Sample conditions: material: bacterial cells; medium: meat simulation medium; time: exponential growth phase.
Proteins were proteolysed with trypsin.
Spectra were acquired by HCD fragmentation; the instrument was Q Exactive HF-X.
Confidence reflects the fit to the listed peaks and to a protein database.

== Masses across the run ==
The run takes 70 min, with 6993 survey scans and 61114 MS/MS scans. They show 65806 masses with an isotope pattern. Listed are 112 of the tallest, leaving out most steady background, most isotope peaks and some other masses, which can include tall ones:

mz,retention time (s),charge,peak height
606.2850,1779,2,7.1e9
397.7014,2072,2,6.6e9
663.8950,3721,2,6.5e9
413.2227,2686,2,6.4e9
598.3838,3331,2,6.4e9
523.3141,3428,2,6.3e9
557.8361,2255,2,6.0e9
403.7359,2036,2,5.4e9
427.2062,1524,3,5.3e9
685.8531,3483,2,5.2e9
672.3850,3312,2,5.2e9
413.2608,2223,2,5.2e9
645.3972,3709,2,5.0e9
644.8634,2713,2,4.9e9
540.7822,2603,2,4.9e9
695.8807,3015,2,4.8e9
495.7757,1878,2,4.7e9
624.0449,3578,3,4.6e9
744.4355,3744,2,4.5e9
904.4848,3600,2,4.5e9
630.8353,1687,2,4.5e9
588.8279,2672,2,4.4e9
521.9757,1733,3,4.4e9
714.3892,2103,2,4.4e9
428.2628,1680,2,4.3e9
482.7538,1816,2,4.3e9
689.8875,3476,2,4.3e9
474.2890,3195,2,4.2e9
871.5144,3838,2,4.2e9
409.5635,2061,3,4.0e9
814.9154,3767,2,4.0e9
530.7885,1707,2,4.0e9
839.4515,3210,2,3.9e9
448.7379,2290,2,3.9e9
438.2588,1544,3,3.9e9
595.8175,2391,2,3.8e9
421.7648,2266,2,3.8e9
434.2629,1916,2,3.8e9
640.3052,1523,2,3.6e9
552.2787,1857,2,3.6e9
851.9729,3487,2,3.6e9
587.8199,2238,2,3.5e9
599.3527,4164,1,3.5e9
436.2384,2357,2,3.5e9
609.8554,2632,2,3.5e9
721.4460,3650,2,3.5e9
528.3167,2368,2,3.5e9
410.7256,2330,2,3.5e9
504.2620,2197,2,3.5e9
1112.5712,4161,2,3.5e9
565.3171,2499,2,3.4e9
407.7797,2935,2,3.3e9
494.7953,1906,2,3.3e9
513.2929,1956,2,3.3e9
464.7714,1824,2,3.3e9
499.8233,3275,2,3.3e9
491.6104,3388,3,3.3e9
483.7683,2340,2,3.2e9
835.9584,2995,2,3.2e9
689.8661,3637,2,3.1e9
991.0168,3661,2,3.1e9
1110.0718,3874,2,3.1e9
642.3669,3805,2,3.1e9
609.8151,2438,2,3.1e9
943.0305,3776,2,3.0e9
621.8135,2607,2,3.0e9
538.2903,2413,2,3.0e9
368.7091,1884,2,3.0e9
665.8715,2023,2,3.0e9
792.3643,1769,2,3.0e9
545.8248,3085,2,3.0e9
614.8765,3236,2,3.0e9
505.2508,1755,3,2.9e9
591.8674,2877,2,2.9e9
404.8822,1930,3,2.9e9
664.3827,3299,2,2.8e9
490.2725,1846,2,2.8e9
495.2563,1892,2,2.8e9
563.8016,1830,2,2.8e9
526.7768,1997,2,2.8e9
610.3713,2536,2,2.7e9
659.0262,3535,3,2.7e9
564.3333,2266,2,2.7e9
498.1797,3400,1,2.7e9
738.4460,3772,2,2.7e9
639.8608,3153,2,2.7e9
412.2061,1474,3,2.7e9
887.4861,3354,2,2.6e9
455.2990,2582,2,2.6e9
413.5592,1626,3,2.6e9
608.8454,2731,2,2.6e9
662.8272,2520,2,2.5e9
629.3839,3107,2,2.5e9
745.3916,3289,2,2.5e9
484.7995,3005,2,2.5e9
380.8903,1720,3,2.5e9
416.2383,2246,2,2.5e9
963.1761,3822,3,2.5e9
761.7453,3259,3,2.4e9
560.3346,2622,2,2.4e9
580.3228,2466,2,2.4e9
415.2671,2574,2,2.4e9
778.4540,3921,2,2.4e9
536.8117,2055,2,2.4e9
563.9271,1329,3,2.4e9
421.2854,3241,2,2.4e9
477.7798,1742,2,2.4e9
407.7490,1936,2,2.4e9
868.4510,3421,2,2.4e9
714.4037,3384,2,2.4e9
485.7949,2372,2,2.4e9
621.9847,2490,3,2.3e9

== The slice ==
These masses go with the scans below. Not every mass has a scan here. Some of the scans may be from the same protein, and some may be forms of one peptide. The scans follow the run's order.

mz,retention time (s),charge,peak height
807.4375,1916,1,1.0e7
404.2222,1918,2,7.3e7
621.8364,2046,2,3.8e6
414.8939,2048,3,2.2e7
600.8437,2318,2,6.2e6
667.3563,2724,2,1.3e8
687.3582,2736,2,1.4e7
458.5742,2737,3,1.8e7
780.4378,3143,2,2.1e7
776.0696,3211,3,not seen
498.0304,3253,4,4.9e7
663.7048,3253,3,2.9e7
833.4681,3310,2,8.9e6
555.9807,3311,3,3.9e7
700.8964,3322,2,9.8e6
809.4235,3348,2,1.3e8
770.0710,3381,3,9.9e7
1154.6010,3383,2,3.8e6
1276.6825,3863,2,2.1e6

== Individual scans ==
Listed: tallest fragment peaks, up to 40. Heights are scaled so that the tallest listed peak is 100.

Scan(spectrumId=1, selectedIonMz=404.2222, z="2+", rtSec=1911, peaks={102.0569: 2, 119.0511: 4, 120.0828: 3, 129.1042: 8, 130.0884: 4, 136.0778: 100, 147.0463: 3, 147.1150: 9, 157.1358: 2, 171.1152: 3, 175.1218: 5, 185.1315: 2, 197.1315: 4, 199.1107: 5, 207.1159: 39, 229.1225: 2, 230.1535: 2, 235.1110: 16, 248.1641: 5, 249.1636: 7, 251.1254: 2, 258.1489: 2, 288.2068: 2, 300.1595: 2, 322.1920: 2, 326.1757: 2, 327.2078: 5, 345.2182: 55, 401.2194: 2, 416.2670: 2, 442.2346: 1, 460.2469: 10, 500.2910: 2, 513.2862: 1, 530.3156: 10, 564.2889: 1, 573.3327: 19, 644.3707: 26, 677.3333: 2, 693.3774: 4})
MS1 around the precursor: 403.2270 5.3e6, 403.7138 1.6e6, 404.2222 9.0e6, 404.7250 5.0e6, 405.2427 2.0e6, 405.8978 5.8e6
Annotation: 136.08 (immonium Y); 345.22 (y3); 207.12 (a2); 644.37 (y6); 573.33 (y5); 235.11 (b2); 460.25 (y4); 147.12 (y1); 129.10 (y1-H2O); 248.16 (y2); 199.11 (PT internal); 327.21 (y3-H2O); 130.09 (y1-NH3); 171.12 (PT-CO internal); 157.14 (AI-CO internal); 300.16 (AID internal); 185.13 (AI internal); 326.18 (IDP internal); 229.12 (ID internal); 230.15 (y2-H2O); 442.23 (y4-H2O)
Shortlist:
- YAIDPTK (99%)

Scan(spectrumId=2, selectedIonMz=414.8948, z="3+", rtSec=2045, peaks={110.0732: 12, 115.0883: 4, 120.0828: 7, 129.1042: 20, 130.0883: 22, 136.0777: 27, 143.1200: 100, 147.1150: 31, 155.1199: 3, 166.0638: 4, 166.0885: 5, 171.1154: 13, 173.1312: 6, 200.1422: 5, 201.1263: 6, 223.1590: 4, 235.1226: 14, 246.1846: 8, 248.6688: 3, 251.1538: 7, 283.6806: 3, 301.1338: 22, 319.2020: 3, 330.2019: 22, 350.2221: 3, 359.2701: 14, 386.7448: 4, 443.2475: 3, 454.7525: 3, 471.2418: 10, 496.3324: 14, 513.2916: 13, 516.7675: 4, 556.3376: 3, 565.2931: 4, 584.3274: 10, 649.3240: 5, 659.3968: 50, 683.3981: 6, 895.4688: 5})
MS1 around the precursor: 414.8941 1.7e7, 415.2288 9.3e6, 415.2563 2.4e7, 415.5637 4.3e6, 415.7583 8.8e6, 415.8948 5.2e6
Annotation: 147.12 (y1); 130.09 (y1-NH3); 129.10 (y1-H2O); 110.07 (immonium H); 120.08 (immonium F); 201.13 (y2-NH3); 200.14 (y2-H2O); 895.47 (y8); 649.32 (y6); 516.77 (y9²⁺); 565.29 (y10²⁺); 319.20 (y3)
Shortlist:
- LPHFVSNETAK (99%)

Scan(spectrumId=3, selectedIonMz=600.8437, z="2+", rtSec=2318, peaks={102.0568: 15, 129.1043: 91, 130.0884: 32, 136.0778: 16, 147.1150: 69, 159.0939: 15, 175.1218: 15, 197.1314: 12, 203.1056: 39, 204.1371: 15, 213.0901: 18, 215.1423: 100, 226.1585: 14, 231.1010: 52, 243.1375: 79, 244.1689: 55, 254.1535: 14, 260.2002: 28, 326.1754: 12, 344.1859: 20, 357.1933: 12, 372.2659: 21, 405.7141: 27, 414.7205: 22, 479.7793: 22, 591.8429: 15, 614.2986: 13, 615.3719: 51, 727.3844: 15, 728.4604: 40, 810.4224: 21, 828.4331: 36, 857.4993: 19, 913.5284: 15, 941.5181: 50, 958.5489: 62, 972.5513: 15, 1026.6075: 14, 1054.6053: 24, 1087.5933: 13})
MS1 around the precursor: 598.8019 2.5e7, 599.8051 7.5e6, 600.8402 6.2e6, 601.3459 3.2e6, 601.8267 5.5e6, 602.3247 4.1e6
Annotation: 215.14 (a2); 129.10 (y1-H2O); 243.14 (b2); 147.12 (y1); 958.55 (y8); 244.17 (y2); 231.10 (ET internal); 615.37 (y5); 941.52 (y8-NH3); 728.46 (y6); 203.11 (ET-CO internal); 130.09 (y1-NH3); 479.78 (y8²⁺); 372.27 (y3); 344.19 (b3); 857.50 (y7); 213.09 (ET-H2O internal); 102.06 (immonium E); 591.84 (parent-H2O²⁺); 159.09 (immonium W); 226.16 (y2-H2O); 1087.59 (y9); 326.18 (b3-H2O)
Shortlist:
- LETELGWKPK (99%)

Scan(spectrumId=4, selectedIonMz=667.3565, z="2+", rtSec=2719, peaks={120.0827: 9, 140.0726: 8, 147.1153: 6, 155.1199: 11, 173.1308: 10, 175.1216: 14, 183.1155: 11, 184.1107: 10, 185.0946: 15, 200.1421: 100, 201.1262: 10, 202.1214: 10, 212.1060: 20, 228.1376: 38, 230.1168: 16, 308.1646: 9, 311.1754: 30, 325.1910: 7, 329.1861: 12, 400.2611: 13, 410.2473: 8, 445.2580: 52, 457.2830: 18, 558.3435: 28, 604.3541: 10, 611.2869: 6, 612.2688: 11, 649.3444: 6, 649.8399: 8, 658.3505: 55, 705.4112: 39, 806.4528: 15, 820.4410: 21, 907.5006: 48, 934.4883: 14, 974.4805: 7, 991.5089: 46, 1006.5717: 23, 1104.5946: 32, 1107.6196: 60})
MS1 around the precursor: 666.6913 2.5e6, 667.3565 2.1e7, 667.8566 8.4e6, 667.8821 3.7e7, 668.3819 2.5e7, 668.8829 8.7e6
Annotation: 658.35 (parent-H2O²⁺); 445.26 (y4); 991.51 (y9); 705.41 (y6); 1104.59 (y10); 558.34 (y5); 820.44 (y7); 212.11 (b2-H2O); 230.12 (b2); 934.49 (y8); 175.12 (y1); 612.27 (b6-NH3); 202.12 (a2); 120.08 (immonium F); 974.48 (y9-NH3); 325.19 (b3-H2O); 611.29 (b6-H2O)
Shortlist:
- QTLGNDFIGNVR (99%)
Another precursor seems to contribute: NITVTTTFGPGVK/2 at m/z 667.88, with 147.12 (y1); 228.14 (b2); 329.19 (b3); 400.26 (y4); 457.28 (y5); 604.35 (y6); 806.45 (y8); 907.50 (y9); 1006.57 (y10); 1107.62 (y11)

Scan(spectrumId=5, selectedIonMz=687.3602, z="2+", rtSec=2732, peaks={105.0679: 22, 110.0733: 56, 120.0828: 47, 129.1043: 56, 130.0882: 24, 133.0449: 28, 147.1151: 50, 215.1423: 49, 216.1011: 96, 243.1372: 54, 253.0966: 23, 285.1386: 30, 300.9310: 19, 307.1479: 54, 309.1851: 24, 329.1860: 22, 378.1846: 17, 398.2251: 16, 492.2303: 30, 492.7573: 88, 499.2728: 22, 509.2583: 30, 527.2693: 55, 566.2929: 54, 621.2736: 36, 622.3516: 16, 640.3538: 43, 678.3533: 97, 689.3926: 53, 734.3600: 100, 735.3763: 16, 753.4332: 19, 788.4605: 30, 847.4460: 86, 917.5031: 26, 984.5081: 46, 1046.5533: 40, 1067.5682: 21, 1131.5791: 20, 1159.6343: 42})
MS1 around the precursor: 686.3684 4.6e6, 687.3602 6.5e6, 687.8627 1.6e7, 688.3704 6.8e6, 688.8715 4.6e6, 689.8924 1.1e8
Annotation: 734.36 (y6); 678.35 (parent-H2O²⁺); 492.76 (y8²⁺); 847.45 (y7); 110.07 (immonium H); 129.10 (y1-H2O); 527.27 (b4); 243.14 (b2); 307.15 (y2); 566.29 (y9²⁺); 147.12 (y1); 215.14 (a2); 120.08 (immonium F); 984.51 (y8); 640.35 (b5); 621.27 (y5); 285.14 (FH internal); 492.23 (y4); 509.26 (b4-H2O); 133.04 (immonium C(cam)); 130.09 (y1-NH3); 499.27 (a4); 1067.57 (b9); 1131.58 (y9); 753.43 (b6); 378.18 (y3); 398.23 (LFH internal)
Shortlist:
- ELFHIIENAC[Carbamidomethyl]K (99%)

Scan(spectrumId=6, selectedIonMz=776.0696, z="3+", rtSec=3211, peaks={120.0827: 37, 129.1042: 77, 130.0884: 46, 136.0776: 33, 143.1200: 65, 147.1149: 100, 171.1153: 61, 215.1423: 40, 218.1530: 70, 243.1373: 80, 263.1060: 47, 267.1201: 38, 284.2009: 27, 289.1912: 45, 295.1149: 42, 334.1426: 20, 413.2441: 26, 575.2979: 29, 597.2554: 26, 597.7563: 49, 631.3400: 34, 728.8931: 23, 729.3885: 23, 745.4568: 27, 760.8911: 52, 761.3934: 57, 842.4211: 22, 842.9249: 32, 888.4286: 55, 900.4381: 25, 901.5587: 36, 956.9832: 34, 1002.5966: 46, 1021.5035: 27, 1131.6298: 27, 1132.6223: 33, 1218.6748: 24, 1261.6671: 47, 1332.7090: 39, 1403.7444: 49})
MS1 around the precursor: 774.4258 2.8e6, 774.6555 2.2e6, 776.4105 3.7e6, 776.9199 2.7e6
Annotation: 143.12 (a2); 171.12 (b2); 761.39 (y13²⁺+i); 888.43 (y8); 760.89 (y13²⁺); 120.08 (immonium F); 136.08 (immonium Y); 842.92 (y14²⁺+i); 575.30 (y5); 284.20 (b3); 413.24 (b4); 729.39 (y13-CH4SO²⁺+i); 728.89 (y13-CH4SO²⁺); 842.42 (y14²⁺)
Shortlist:
- AVIELDYPFIM[Oxidation]KPTDSQGQR with an M+2 precursor (90%)

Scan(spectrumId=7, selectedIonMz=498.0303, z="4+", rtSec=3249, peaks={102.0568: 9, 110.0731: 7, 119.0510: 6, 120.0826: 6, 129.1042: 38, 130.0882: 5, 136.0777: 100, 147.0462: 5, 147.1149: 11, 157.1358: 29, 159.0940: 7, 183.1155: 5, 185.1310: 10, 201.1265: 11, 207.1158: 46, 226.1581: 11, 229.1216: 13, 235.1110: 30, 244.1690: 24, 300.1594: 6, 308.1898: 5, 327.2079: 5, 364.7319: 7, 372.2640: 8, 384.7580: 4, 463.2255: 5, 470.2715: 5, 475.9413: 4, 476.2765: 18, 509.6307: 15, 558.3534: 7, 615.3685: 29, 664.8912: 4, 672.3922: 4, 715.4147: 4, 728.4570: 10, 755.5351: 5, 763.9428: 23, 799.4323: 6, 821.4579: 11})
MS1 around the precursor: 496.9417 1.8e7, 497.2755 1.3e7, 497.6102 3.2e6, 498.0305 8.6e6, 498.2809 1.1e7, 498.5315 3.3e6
Relative to scan 3, the neutral mass is about 788.42 Da heavier. Shared peaks include scan 3's y1, y2, y3, y5 and y6.
Annotation: 136.08 (immonium Y); 207.12 (a2); 129.10 (y1-H2O); 235.11 (b2); 615.37 (y5); 157.14 (AI-CO internal); 244.17 (y2); 763.94 (y13²⁺); 509.63 (y13³⁺); 229.12 (ID internal); 226.16 (y2-H2O); 147.11 (y1); 821.46 (y14²⁺); 201.13 (ID-CO internal); 728.46 (y6); 185.13 (AI internal); 102.06 (immonium E); 372.26 (y3); 159.09 (immonium W); 364.73 (y6²⁺); 558.35 (y4); 300.16 (AID internal); 463.23 (b4); 130.09 (y1-NH3); 327.21 (PTK internal); 308.19 (y5²⁺); 715.41 (y12²⁺); 664.89 (y11²⁺)
Shortlist:
- YAIDPTKLETELGWKPK (99%)

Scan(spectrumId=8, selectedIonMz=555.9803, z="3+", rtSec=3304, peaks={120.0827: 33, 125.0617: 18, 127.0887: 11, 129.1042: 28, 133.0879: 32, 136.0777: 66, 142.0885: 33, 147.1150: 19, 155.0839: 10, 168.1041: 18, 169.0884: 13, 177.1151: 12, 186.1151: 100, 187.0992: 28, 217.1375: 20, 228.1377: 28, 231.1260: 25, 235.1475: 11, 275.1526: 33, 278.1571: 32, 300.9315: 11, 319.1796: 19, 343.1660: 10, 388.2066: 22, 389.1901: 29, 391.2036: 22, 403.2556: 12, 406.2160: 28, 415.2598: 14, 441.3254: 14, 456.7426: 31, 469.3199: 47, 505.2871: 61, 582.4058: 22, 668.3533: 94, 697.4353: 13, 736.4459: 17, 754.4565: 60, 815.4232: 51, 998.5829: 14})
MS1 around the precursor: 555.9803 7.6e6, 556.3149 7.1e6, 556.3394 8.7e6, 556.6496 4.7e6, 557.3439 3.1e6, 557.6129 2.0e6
Annotation: 668.35 (y5); 136.08 (immonium Y); 505.29 (y4); 754.46 (b7); 815.42 (y6); 469.32 (b4); 120.08 (immonium F); 278.16 (y2); 456.74 (y7²⁺); 389.19 (y3-NH3); 129.10 (y1-H2O); 228.14 (LN internal); 406.22 (y3); 388.21 (y3-H2O); 391.20 (YVQ internal); 582.41 (b5); 147.12 (y1); 736.45 (b7-H2O); 441.33 (a4); 998.58 (b9); 697.44 (b6); 127.09 (GP-CO internal); 155.08 (GP internal)
Shortlist:
- KLNILDGPFYVQMK (99%)

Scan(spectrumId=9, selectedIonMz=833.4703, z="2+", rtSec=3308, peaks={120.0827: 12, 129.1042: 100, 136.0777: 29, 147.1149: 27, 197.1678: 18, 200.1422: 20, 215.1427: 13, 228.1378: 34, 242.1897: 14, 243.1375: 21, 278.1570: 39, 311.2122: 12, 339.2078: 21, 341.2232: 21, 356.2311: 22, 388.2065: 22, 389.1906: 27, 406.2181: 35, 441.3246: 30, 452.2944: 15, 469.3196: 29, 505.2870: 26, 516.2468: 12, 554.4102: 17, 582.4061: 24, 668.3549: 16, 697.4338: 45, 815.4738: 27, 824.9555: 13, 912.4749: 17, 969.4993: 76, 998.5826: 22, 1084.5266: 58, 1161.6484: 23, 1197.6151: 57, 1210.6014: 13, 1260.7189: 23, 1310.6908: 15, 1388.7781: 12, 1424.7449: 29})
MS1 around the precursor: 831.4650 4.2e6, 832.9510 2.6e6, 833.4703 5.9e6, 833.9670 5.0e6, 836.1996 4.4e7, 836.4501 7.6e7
Same neutral mass as scan 8, at another charge and at about the same time. Shared peaks include scan 8's b5, b6, b9, y1, y2, y3, y4 and y5.
Annotation: 129.10 (y1-H2O); 969.50 (y8); 1084.53 (y9); 1197.62 (y10); 697.43 (b6); 278.16 (y2); 406.22 (y3); 228.14 (LN internal); 441.32 (a4); 1424.74 (y12); 136.08 (immonium Y); 469.32 (b4); 147.11 (y1); 389.19 (y3-NH3); 505.29 (y4); 582.41 (b5); 1161.65 (b10); 1260.72 (b11); 998.58 (b9); 388.21 (y3-H2O); 356.23 (b3); 341.22 (LNI internal); 339.21 (b3-NH3); 200.14 (LN-CO internal); 554.41 (a5); 912.47 (y7); 668.35 (y5); 1310.69 (y11); 452.29 (b4-NH3); 242.19 (b2); 824.96 (parent-NH3²⁺); 120.08 (immonium F); 1388.78 (b12)
Shortlist:
- KLNILDGPFYVQMK (99%)

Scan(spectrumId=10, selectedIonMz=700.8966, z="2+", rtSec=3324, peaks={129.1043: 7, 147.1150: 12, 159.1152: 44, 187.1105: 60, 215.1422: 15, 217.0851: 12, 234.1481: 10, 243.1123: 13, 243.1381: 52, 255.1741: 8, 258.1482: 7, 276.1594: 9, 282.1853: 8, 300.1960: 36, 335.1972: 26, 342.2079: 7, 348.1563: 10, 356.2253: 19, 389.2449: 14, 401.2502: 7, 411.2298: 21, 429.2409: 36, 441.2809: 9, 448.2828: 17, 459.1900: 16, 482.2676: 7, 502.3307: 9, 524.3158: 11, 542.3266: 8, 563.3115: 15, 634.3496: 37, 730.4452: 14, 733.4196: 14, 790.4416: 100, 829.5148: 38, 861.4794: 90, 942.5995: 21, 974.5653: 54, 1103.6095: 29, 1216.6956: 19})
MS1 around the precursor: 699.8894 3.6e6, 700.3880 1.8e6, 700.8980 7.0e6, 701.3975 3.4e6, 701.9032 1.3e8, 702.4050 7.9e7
Annotation: 829.51 (y7); 942.60 (y8); 459.19 (b4); 730.45 (y6); 389.24 (y3); 217.09 (b2); 147.12 (y1); 276.16 (y2); 502.33 (y4); 129.10 (y1-H2O); 258.15 (y2-H2O)
Shortlist:
- TN[Deamidated]NQIVDIIIEK (98%)

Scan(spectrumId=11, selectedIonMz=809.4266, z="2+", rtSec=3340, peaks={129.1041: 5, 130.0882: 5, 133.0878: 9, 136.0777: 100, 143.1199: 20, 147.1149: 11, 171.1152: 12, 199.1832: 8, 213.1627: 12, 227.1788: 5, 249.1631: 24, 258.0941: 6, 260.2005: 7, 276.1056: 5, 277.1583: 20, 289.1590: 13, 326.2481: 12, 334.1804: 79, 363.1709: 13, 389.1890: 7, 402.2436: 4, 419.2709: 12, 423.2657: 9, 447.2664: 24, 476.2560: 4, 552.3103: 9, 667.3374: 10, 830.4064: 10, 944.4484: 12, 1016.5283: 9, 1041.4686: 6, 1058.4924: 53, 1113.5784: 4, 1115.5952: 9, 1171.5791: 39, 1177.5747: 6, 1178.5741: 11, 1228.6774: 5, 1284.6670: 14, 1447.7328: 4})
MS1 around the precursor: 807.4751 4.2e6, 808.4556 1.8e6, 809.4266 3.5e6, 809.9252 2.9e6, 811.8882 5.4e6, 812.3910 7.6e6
Annotation: 136.08 (immonium Y); 334.18 (b3); 1058.49 (y8); 1171.58 (y9); 447.27 (b4); 249.16 (IY-CO internal); 277.16 (IY internal); 143.12 (a2); 1284.67 (y10); 171.12 (b2); 944.45 (y7); 419.27 (a4); 147.11 (y1); 830.41 (y6); 667.34 (y5); 552.31 (y4); 423.27 (y3); 199.18 (LI-CO internal); 260.20 (y2); 1041.47 (y8-NH3); 1177.57 (b10-H2O); 129.10 (y1-H2O); 227.18 (LI internal); 130.09 (y1-NH3); 1447.73 (y11)
Shortlist:
- GIYLINNYDEYLK (99%)

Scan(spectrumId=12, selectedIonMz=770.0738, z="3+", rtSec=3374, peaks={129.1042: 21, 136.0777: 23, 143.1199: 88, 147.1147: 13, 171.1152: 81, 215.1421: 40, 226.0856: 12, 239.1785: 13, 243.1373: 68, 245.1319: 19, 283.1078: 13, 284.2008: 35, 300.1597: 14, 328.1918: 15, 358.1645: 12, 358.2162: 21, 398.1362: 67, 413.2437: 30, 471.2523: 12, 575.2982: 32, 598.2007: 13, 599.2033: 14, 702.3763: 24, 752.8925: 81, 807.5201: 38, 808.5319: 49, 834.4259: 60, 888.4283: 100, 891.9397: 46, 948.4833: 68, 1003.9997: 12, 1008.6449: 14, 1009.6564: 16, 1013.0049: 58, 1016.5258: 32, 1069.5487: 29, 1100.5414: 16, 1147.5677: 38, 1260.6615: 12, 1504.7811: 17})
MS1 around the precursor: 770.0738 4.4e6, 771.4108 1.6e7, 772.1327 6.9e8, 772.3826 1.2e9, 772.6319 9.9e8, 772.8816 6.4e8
Annotation: 888.43 (y8); 143.12 (a2); 171.12 (b2); 752.89 (y13²⁺); 243.14 (IE internal); 948.48 (y16²⁺); 834.43 (y14²⁺); 1013.00 (y17²⁺); 891.94 (y15²⁺); 215.14 (IE-CO internal); 1147.57 (y10); 284.20 (b3); 1016.53 (y9); 575.30 (y5); 413.24 (b4); 1069.55 (y18²⁺); 702.38 (b12-NH3²⁺); 136.08 (immonium Y); 358.22 (PFI internal); 245.13 (PF internal); 1504.78 (y13); 358.16 (ELD internal); 1004.00 (y17-H2O²⁺); 1260.66 (y11); 471.25 (IELD internal)
Shortlist:
- AVIELDYPFIMKPTDSQGQR (99%)

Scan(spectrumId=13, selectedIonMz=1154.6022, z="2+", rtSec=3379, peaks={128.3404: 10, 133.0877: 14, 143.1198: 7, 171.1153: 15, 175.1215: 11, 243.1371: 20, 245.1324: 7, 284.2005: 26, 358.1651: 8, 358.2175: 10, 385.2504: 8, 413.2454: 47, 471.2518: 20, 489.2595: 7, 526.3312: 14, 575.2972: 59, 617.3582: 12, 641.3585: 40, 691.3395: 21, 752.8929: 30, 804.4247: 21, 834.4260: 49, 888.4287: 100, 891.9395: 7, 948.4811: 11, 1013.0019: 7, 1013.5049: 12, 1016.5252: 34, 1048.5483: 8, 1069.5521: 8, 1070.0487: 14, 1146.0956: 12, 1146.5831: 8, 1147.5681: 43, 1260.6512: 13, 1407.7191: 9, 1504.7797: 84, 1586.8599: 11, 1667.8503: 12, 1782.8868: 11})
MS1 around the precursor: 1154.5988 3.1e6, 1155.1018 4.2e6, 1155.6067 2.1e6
The same neutral mass as scan 12, in a different charge state and at about the same time. Recurring here: scan 12's y11, y13, y13²⁺, y14²⁺, y15²⁺, y16²⁺, y17²⁺ and y18²⁺.
Annotation: 888.43 (y8); 1504.78 (y13); 575.30 (y5); 834.43 (y14²⁺); 413.25 (b4); 1147.57 (y10); 641.36 (b6); 1016.53 (y9); 752.89 (y13²⁺); 284.20 (b3); 804.42 (b7); 243.14 (IE internal); 471.25 (IELD internal); 171.12 (b2); 526.33 (b5); 1070.05 (y18²⁺+i); 1260.65 (y11); 1667.85 (y14); 1146.10 (parent-NH3²⁺); 1013.50 (y17²⁺+i); 617.36 (PFIMK internal); 175.12 (y1); 948.48 (y16²⁺); 1782.89 (y15); 358.22 (PFI internal); 1407.72 (y12); 358.17 (ELD internal); 1048.55 (b9); 1069.55 (y18²⁺); 385.25 (a4); 245.13 (PF internal); 891.94 (y15²⁺); 143.12 (a2); 489.26 (PFIM internal); 1013.00 (y17²⁺)
Shortlist:
- AVIELDYPFIMKPTDSQGQR (99%)

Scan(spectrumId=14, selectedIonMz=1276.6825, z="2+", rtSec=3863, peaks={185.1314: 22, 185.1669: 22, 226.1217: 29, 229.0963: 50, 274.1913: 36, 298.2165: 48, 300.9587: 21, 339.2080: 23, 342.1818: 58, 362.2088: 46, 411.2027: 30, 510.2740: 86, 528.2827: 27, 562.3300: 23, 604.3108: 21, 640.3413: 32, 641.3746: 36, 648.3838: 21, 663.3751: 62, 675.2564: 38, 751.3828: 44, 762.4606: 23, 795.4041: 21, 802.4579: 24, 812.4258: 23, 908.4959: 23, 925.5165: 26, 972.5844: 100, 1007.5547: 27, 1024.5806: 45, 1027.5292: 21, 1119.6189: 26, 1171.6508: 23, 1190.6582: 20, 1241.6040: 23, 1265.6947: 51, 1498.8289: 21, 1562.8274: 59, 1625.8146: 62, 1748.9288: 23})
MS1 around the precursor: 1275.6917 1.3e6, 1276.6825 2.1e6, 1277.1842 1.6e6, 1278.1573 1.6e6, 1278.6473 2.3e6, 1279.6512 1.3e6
Annotation: 972.58 (y9); 510.27 (b5-H2O); 663.38 (y6); 1562.83 (y15); 342.18 (b3); 229.10 (b2); 362.21 (y3); 641.37 (b6); 411.20 (b4-H2O); 528.28 (b5); 1119.62 (y10); 562.33 (y5); 1748.93 (y17); 185.13 (LA internal); 1498.83 (y15-CH4SO); 1190.66 (y11)
Shortlist:
- NNISVIYSVGSDLAM[Oxidation]PIVTSISQK (90%)

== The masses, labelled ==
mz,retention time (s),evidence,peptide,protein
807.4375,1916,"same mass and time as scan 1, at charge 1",YAIDPTK,rfbB
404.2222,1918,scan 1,YAIDPTK,rfbB
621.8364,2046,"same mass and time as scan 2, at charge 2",LPHFVSNETAK,Carbamoyl-phosphate synthase small subunit (A0A5F0MX12)
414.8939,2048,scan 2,LPHFVSNETAK,Carbamoyl-phosphate synthase small subunit (A0A5F0MX12)
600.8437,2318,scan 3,LETELGWKPK,rfbB
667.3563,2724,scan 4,QTLGNDFIGNVR,Carbamoyl-phosphate synthase small subunit (A0A5F0MX12)
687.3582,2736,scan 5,ELFHIIENAC[Carbamidomethyl]K,Carbamoyl-phosphate synthase small subunit (A0A5F0MX12)
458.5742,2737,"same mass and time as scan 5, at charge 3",ELFHIIENAC[Carbamidomethyl]K,Carbamoyl-phosphate synthase small subunit (A0A5F0MX12)
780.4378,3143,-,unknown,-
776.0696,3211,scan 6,AVIELDYPFIM[Oxidation]KPTDSQGQR with an M+2 precursor,Carbamoyl-phosphate synthase small subunit (A0A5F0MX12)
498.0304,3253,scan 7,YAIDPTKLETELGWKPK,rfbB
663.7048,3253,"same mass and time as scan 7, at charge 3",YAIDPTKLETELGWKPK,rfbB
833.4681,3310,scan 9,KLNILDGPFYVQMK,Carbamoyl-phosphate synthase small subunit (A0A5F0MX12)
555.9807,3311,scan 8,KLNILDGPFYVQMK,Carbamoyl-phosphate synthase small subunit (A0A5F0MX12)
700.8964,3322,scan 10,TN[Deamidated]NQIVDIIIEK,rfbB
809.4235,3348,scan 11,GIYLINNYDEYLK,Carbamoyl-phosphate synthase small subunit (A0A5F0MX12)
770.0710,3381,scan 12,AVIELDYPFIMKPTDSQGQR,Carbamoyl-phosphate synthase small subunit (A0A5F0MX12)
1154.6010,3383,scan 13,AVIELDYPFIMKPTDSQGQR,Carbamoyl-phosphate synthase small subunit (A0A5F0MX12)
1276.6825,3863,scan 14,NNISVIYSVGSDLAM[Oxidation]PIVTSISQK,Carbamoyl-phosphate synthase small subunit (A0A5F0MX12)

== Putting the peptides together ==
- Scans 1, 3, 7 and 10: 4 peptides of dTDP-glucose 4,6-dehydratase (rfbB, A0A4R9CNZ2). These scans cover residues 248-259 and 280-296 of its 328 residues.
- Scans 2, 4, 5, 6, 8, 9, 11, 12, 13 and 14: 7 peptides of Carbamoyl-phosphate synthase small subunit (CKN69_01940, A0A5F0MX12). These scans cover residues 50-73, 76-86, 96-107, 116-148 and 219-243 of its 356 residues.